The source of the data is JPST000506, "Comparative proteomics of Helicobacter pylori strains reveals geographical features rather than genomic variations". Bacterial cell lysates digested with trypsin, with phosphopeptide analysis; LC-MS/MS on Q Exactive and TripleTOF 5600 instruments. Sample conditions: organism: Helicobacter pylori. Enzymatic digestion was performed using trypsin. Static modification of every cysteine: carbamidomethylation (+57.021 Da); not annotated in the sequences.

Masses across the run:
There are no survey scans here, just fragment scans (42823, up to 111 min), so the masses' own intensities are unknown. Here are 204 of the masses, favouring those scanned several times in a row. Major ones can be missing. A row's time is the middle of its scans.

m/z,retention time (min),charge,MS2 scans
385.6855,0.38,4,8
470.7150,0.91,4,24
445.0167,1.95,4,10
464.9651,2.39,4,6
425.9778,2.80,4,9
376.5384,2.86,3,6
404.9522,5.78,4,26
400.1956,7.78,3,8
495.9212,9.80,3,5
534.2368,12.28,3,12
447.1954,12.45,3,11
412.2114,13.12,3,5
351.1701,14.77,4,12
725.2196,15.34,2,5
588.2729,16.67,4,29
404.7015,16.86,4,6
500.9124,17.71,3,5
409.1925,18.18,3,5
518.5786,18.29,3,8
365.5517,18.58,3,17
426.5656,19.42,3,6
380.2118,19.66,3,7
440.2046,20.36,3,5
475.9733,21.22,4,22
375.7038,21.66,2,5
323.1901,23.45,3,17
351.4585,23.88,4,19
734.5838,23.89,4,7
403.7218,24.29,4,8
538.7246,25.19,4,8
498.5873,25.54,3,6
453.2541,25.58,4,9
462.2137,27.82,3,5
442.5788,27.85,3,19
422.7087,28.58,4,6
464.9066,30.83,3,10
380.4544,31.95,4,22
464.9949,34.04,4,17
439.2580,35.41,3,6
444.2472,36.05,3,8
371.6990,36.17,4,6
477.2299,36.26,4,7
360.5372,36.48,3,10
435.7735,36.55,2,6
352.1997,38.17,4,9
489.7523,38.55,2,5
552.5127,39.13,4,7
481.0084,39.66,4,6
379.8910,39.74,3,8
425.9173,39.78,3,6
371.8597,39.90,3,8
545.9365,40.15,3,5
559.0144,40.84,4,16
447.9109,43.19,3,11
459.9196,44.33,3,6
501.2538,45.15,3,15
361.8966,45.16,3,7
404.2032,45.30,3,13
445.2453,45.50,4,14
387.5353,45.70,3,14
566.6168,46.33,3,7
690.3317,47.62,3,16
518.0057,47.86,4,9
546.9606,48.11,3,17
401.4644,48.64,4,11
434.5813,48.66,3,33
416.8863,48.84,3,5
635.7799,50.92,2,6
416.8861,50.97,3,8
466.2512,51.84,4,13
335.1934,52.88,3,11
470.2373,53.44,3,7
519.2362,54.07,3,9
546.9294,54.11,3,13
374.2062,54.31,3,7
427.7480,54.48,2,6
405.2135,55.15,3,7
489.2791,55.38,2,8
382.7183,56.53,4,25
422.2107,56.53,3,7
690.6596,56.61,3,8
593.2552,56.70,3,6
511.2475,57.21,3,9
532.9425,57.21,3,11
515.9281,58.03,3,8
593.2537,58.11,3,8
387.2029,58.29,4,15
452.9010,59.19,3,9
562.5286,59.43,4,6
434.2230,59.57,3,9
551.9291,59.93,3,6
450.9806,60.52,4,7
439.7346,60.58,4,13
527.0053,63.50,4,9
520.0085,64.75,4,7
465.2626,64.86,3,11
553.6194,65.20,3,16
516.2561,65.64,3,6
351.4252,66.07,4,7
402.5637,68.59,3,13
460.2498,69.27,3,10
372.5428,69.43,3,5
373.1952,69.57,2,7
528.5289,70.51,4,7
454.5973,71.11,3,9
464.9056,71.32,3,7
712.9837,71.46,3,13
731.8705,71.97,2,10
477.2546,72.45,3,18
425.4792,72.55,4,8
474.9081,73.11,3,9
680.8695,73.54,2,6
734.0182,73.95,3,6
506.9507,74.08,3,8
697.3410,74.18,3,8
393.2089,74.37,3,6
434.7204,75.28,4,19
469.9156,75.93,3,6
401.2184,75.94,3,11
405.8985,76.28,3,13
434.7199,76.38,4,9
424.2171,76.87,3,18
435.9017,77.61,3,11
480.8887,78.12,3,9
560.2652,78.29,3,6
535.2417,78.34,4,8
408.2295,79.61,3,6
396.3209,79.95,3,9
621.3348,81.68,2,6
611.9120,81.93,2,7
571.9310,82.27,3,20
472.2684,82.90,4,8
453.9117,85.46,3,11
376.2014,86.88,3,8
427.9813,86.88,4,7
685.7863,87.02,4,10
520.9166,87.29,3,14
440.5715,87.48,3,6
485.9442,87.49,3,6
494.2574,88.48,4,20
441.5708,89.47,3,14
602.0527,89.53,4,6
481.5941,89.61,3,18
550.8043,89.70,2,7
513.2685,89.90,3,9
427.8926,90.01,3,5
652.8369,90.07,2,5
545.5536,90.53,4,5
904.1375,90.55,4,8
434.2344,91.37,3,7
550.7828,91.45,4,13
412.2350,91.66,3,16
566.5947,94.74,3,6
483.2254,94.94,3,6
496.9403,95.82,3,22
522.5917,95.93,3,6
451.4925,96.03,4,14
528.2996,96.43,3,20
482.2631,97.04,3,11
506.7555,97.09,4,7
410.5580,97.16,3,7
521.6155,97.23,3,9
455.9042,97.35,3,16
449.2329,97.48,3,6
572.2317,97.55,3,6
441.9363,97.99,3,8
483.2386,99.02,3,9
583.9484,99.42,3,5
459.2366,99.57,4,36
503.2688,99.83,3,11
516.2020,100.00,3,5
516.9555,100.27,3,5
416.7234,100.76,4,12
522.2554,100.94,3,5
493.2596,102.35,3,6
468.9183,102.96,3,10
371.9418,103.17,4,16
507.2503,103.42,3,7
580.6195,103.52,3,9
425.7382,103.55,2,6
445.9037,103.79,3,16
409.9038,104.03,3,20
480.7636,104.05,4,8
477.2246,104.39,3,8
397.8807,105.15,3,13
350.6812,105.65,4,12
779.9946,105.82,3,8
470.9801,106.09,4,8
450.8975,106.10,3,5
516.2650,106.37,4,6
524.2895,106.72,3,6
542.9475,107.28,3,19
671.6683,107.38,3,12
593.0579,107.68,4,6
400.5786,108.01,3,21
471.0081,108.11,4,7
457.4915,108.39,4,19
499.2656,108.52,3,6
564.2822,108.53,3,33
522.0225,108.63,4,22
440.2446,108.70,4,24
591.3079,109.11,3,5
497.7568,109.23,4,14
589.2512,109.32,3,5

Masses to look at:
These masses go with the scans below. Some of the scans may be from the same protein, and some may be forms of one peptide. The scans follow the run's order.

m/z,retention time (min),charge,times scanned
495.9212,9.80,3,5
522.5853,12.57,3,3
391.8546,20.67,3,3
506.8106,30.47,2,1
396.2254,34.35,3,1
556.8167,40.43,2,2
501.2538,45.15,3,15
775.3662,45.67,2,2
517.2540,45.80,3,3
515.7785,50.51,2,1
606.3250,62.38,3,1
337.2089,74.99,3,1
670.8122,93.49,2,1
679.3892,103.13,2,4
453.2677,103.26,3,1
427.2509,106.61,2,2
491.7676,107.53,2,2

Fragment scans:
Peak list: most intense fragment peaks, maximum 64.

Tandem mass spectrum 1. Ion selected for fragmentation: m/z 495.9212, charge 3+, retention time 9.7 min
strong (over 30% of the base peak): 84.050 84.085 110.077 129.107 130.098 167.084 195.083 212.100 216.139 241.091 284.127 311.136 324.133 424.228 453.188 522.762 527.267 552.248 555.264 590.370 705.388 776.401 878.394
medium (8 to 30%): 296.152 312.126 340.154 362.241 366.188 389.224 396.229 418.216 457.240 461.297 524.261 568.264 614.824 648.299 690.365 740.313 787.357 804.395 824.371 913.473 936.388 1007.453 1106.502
Best match: QEALMHADEVSKK
Posterior probability: 99%
Not ruled out: none close
What each peak is: 311.14 [b3-H2O] | 324.13 [int(HAD)] | 362.24 [y3] | 457.24 [y8^2+] | 522.76 [y9^2+] | 555.26 [b5-H2O] | 614.82 [y11^2+] | 705.39 [y6] | 776.40 [y7] | 878.39 [b8-H2O] | 913.47 [y8] | 1106.50 [b10-H2O]

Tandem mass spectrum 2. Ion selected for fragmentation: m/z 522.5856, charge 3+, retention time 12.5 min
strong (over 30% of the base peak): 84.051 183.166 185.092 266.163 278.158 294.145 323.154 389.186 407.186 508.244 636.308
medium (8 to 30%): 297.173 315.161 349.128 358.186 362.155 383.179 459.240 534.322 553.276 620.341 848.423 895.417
Best match: M[Oxidation]PIQTNQTQTEMK
Posterior probability: 90%
Not ruled out: none close
What each peak is: 278.16 [y2] | 358.19 [b3] | 389.19 [y3-H2O] | 508.24 [y4] | 636.31 [y5]

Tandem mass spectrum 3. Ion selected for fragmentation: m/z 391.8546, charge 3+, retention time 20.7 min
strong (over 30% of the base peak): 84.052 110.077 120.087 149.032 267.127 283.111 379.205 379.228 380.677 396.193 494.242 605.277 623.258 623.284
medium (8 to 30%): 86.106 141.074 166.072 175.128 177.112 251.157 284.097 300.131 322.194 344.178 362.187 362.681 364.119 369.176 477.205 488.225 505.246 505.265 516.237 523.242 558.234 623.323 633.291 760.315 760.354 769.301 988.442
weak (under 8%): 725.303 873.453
Best match: QGDLHEDGFR
Posterior probability: 99%
Not ruled out: none close
What each peak is: 267.13 [b5-H2O^2+] | 283.11 [b3-H2O] | 322.19 [y2] | 362.19 [y3-NH3] | 379.21 [y3] | 380.68 [y6^2+] | 396.19 [b4-H2O] | 477.21 [y4-NH3] | 494.24 [y4] | 523.24 [y9^2+] | 605.28 [y5-H2O] | 623.28 [y5] | 760.35 [y6] | 988.44 [y8]

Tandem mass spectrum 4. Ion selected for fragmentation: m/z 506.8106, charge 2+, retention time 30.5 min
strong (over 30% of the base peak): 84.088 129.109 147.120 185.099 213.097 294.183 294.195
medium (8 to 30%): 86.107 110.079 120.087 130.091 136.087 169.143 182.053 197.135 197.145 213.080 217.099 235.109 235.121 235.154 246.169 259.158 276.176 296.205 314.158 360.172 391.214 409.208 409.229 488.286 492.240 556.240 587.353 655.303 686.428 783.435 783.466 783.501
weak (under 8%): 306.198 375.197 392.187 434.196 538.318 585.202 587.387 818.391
Best match: TKPVVIEAR
Posterior probability: 98%
Not ruled out: none close
What each peak is: 294.18 [y5^2+] | 375.20 [y3] | 488.29 [y4] | 587.35 [y5] | 686.43 [y6] | 783.47 [y7]

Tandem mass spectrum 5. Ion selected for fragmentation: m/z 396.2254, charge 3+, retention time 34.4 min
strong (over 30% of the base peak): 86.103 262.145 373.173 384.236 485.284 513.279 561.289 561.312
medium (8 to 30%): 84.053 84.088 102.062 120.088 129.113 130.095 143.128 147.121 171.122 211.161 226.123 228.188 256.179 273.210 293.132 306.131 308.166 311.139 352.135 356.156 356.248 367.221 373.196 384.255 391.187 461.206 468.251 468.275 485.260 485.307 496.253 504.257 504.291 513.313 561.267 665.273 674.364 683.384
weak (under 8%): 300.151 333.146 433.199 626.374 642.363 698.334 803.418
Best match: RVQELGLEDK
Posterior probability: 99%
Not ruled out: none close
What each peak is: 129.11 [a1] | 256.18 [b2] | 262.15 [y2] | 373.17 [y3-H2O] | 384.24 [b3] | 391.19 [y3] | 485.28 [a4] | 496.25 [b4-NH3] | 504.26 [y4] | 513.28 [b4] | 561.29 [y5] | 626.37 [b5] | 674.36 [y6] | 683.38 [b6] | 803.42 [y7]

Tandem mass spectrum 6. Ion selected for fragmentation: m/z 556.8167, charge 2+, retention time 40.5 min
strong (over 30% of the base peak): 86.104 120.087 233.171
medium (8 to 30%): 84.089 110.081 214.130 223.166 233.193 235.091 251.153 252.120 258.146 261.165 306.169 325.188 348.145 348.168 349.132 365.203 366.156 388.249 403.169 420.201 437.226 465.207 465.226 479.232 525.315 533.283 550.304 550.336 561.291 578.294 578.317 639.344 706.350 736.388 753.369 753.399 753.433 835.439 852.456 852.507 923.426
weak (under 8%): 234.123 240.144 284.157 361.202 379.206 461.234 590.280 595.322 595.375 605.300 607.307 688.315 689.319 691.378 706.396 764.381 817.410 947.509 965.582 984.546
Best match: FIVNNHLQK
Posterior probability: 90%
Not ruled out: none close
What each peak is: 258.15 [y2-NH3] | 261.17 [b2] | 388.25 [y3] | 525.32 [y4] | 736.39 [y6-NH3] | 753.40 [y6] | 835.44 [y7-NH3] | 852.46 [y7]

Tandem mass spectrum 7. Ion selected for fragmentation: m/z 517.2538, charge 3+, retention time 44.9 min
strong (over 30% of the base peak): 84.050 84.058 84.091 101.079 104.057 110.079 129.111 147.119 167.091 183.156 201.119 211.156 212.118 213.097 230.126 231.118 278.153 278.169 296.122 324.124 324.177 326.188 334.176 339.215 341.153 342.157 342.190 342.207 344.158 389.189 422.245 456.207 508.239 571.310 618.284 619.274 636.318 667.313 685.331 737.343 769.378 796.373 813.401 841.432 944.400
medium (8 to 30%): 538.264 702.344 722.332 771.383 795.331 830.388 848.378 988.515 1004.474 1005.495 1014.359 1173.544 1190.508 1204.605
Compared with scan 2, this peptide measures about 16.00 Da lighter. Recurring here: scan 2's y2 and y4. Shifted by that mass: that scan's b3 to 342.19.
Best match: MPIQTNQTQTEMK
Posterior probability: 90%
Not ruled out: none close
What each peak is: 278.15 [y2] | 324.18 [b3-H2O] | 342.19 [b3] | 344.16 [int(QTN)] | 389.19 [y3-H2O] | 508.24 [y4] | 618.28 [y5-H2O] | 619.27 [y5-NH3] | 667.31 [b6-H2O] | 685.33 [b6] | 737.34 [y6] | 796.37 [b7-NH3] | 813.40 [b7] | 848.38 [y7-NH3]

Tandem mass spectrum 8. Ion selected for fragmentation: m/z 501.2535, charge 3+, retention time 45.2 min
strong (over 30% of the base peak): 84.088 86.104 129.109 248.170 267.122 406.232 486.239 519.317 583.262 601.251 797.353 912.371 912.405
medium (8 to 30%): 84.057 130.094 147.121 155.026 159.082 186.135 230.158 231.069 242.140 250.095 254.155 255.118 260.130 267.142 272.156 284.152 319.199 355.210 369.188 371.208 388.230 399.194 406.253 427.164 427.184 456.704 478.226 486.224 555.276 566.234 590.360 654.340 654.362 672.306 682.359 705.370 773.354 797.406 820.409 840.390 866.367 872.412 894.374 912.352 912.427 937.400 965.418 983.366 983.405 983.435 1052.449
Best match: QEALM[Oxidation]HADEVSKK
Posterior probability: 35%
Not ruled out: KM[Oxidation]HTNKSFYTTK (5%)
More than one peptide fits the precursor and some of the fragments.
What each peak is under the best match: 399.19 [b7^2+] | 456.70 [b8^2+] | 590.36 [y5] | 894.37 [b8-H2O] | 912.41 [b8]

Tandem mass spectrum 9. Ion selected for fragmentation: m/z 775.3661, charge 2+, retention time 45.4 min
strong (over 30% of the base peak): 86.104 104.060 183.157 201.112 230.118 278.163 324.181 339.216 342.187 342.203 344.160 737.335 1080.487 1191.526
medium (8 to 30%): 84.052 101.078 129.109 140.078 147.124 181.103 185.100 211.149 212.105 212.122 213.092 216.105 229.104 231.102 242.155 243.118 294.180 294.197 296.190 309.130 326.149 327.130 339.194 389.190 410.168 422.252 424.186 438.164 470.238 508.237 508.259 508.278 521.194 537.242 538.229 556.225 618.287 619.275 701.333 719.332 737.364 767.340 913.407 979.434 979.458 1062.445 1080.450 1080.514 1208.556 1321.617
Best match: MPIQTNQTQTEMK
Posterior probability: 99%
Not ruled out: none close
What each peak is: 229.10 [b2] | 342.19 [b3] | 389.19 [y3-H2O] | 470.24 [b4] | 508.24 [y4] | 618.29 [y5-H2O] | 619.28 [y5-NH3] | 701.33 [y12-NH3^2+] | 719.33 [y6-H2O] | 737.36 [y6] | 979.46 [y8] | 1080.49 [y9] | 1191.53 [y10-NH3] | 1208.56 [y10] | 1321.62 [y11]

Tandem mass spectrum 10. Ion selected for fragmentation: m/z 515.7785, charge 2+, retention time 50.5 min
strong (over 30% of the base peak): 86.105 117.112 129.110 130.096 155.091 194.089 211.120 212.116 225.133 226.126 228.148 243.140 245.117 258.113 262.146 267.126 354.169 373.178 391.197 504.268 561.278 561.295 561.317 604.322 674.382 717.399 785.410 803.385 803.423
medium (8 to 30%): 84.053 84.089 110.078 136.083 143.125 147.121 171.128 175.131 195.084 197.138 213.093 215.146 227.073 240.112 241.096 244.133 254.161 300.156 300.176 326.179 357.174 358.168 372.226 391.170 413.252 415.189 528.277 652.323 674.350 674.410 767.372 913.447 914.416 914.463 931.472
Against scan 5, this peptide measures about 156.11 Da lighter. Shared peaks include scan 5's y2, y4, y5 and y7. Moved by the same mass: scan 5's b4 to 357.17 (b3 here).
Best match: VQELGLEDK
Posterior probability: 98%
Not ruled out: none close
What each peak is: 244.13 [y2-H2O] | 245.12 [y2-NH3] | 262.15 [y2] | 357.17 [b3] | 373.18 [y3-H2O] | 504.27 [y4] | 561.30 [y5] | 674.38 [y6] | 785.41 [y7-H2O] | 803.42 [y7] | 913.45 [y8-H2O] | 914.46 [y8-NH3] | 931.47 [y8]

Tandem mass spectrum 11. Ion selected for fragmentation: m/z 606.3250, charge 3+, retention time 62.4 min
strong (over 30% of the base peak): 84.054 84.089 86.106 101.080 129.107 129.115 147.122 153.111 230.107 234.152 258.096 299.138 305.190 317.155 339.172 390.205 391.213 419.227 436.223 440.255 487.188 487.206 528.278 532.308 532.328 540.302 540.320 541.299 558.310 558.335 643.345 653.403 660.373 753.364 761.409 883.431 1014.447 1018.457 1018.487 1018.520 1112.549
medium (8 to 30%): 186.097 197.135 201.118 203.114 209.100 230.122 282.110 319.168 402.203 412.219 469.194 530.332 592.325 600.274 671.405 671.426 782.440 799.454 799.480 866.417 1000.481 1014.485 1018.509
Best match: KLSQTIQPCTQLNASK
Posterior probability: 90%
Not ruled out: none close
What each peak is: 305.19 [y3] | 402.20 [y4-NH3] | 419.23 [y4] | 440.26 [b4-NH3] | 530.33 [a5] | 532.31 [y5] | 540.32 [b5-H2O] | 541.30 [b5-NH3] | 558.34 [b5] | 643.35 [b11^2+] | 653.40 [b6-H2O] | 660.37 [y6] | 671.41 [b6] | 761.41 [y7] | 782.44 [b7-NH3] | 799.48 [b7] | 1000.48 [y9-H2O] | 1018.51 [y9]

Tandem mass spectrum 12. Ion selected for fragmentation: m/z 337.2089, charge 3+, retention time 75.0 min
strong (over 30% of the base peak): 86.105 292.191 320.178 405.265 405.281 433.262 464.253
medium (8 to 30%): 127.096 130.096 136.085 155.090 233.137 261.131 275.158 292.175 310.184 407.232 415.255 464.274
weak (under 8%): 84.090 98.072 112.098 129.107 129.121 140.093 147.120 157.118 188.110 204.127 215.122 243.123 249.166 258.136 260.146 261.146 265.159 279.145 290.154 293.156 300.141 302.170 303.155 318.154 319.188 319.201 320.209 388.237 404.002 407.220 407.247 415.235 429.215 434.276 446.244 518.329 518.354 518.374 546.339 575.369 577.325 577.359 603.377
Best match: RYLIGPYK
Posterior probability: 80%
Not ruled out: none close
What each peak is: 265.16 [b4-NH3^2+] | 292.18 [a2] | 293.16 [y2-NH3] | 320.18 [b2] | 405.27 [a3] | 407.23 [y3] | 415.26 [b3-H2O] | 433.26 [b3] | 446.24 [y4-H2O] | 464.25 [y4] | 546.34 [b4] | 575.37 [a5] | 577.33 [y5] | 603.38 [b5]

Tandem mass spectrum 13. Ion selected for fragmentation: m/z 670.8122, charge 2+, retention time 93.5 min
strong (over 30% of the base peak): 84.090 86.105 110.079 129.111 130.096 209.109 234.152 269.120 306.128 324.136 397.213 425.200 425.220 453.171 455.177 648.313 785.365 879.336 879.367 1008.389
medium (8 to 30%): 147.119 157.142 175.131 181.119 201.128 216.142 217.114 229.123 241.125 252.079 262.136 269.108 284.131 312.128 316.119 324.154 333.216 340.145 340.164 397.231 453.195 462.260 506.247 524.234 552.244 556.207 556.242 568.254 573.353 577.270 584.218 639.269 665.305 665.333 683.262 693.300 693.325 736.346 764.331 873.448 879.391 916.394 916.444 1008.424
Best match: [Gln->pyro-Glu]-QEALMHADEVSK
Posterior probability: 95%
Not ruled out: none close
What each peak is: 217.11 [y2-NH3] | 333.22 [y3] | 425.20 [b4] | 462.26 [y4] | 506.25 [y9-H2O^2+] | 556.24 [b5] | 648.31 [y6] | 665.31 [a6] | 693.30 [b6] | 736.35 [a7] | 764.33 [b7] | 785.37 [y7] | 879.37 [b8] | 1008.42 [b9]

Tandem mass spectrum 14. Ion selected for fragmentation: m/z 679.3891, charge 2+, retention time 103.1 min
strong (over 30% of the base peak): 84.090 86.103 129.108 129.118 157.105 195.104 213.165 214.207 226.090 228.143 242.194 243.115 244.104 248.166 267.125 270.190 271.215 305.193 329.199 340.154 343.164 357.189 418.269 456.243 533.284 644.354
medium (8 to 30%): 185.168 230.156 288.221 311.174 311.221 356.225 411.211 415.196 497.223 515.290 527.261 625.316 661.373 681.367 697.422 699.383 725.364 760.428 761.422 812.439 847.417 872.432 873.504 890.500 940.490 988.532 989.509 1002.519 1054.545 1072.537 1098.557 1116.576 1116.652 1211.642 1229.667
Best match: KLNEIVQDIGTK
Posterior probability: 90%
Not ruled out: none close
What each peak is: 356.23 [b3] | 418.27 [y4] | 515.29 [y5-H2O] | 533.28 [y5] | 697.42 [b6] | 760.43 [y7] | 873.50 [y8] | 940.49 [b8] | 1098.56 [y10-H2O] | 1116.58 [y10] | 1211.64 [b11] | 1229.67 [y11]

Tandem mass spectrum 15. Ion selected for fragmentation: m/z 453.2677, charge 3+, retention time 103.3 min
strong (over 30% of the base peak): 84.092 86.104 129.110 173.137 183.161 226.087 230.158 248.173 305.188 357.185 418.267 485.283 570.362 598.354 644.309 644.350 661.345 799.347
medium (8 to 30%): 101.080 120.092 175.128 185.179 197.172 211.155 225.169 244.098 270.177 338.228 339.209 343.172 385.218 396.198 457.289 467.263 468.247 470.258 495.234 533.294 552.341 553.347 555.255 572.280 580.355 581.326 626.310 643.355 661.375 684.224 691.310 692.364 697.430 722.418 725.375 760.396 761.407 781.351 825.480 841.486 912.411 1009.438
The same neutral mass as scan 14, in a different charge state and at about the same time. Recurring here: that scan's b6, y4 and y5.
Best match: KLNEIVQDIGTK
Posterior probability: 90%
Not ruled out: none close
What each peak is: 305.19 [y3] | 339.21 [b3-NH3] | 418.27 [y4] | 467.26 [b4-H2O] | 468.25 [b4-NH3] | 533.29 [y5] | 570.36 [a5] | 580.36 [b5-H2O] | 581.33 [b5-NH3] | 598.35 [b5] | 661.35 [y6] | 697.43 [b6] | 825.48 [b7]

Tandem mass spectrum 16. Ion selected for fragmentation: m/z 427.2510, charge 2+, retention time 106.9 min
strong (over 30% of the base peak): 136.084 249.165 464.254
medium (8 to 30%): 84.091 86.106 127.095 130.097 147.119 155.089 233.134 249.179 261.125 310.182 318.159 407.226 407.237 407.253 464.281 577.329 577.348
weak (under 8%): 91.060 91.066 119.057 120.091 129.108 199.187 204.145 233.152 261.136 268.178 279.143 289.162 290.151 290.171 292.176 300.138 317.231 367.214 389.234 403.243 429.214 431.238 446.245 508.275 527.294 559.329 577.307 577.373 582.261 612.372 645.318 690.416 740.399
Best match: YLIGPYK
Posterior probability: 98%
Not ruled out: none close
What each peak is: 249.17 [a2] | 310.18 [y2] | 407.23 [y3] | 464.25 [y4] | 577.33 [y5] | 690.42 [y6]

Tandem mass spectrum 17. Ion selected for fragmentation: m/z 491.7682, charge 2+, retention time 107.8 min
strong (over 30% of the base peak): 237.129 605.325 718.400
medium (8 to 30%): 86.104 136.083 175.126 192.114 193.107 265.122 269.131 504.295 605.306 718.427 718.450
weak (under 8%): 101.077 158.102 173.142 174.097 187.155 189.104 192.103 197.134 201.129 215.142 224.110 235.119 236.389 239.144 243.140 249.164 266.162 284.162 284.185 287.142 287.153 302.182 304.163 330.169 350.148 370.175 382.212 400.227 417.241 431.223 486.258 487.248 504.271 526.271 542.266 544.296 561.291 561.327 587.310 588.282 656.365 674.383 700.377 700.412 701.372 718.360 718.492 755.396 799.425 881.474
Best match: TYLTSLER
Posterior probability: 99%
Not ruled out: none close
What each peak is: 265.12 [b2] | 304.16 [y2] | 400.23 [y3-NH3] | 417.24 [y3] | 486.26 [y4-H2O] | 487.25 [y4-NH3] | 504.27 [y4] | 587.31 [y5-H2O] | 605.33 [y5] | 700.41 [y6-H2O] | 701.37 [y6-NH3] | 718.40 [y6] | 881.47 [y7]

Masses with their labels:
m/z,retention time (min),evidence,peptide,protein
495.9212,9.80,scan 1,QEALMHADEVSKK,SPOR domain-containing protein (A0A7K1NY59)
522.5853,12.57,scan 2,M[Oxidation]PIQTNQTQTEMK,SPOR domain-containing protein (A0A7K1NY59)
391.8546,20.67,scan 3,QGDLHEDGFR,Alginate lyase (A0AB36KFL6)
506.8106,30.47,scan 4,TKPVVIEAR,SPOR domain-containing protein (A0A7K1NY59)
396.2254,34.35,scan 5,RVQELGLEDK,cfaS
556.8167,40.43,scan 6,FIVNNHLQK,nusA
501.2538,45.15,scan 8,QEALM[Oxidation]HADEVSKK (only a guess),"SPOR domain-containing protein (A0A7K1NY59), if the peptide is right"
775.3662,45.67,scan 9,MPIQTNQTQTEMK,SPOR domain-containing protein (A0A7K1NY59)
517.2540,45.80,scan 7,MPIQTNQTQTEMK,SPOR domain-containing protein (A0A7K1NY59)
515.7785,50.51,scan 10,VQELGLEDK,cfaS
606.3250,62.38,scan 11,KLSQTIQPCTQLNASK,Alginate lyase (A0AB36KFL6)
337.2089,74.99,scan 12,RYLIGPYK (uncertain),"SPOR domain-containing protein (A0A7K1NY59), if the peptide is right"
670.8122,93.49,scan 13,[Gln->pyro-Glu]-QEALMHADEVSK,SPOR domain-containing protein (A0A7K1NY59)
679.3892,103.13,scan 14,KLNEIVQDIGTK,Cag pathogenicity island protein (Q75XQ3)
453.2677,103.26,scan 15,KLNEIVQDIGTK,Cag pathogenicity island protein (Q75XQ3)
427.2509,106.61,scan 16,YLIGPYK,SPOR domain-containing protein (A0A7K1NY59)
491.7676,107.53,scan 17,TYLTSLER,Cag pathogenicity island protein (Q75XQ3)

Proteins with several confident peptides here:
- Scans 1, 2, 4, 7, 9, 13 and 16: 5 peptides of SPOR domain-containing protein (F7218_00255, A0A7K1NY59). These scans cover residues 107-119, 238-244, 247-259 and 261-269 of its 269 residues. Scans 8 and 12 may belong here too.
- Scans 3 and 11: 2 peptides of Alginate lyase (B0X41_04290, A0AB36KFL6). These scans cover residues 44-59 and 316-325 of its 331 residues.
- Scans 5 and 10: 2 peptides of Cyclopropane fatty acid synthase (cfaS, A0AAW8XGQ5). These scans cover residues 203-212 of its 389 residues.
- Scans 14, 15 and 17: 2 peptides of Cag pathogenicity island protein (HP0526, Q75XQ3). These scans cover residues 160-171 and 180-187 of its 199 residues.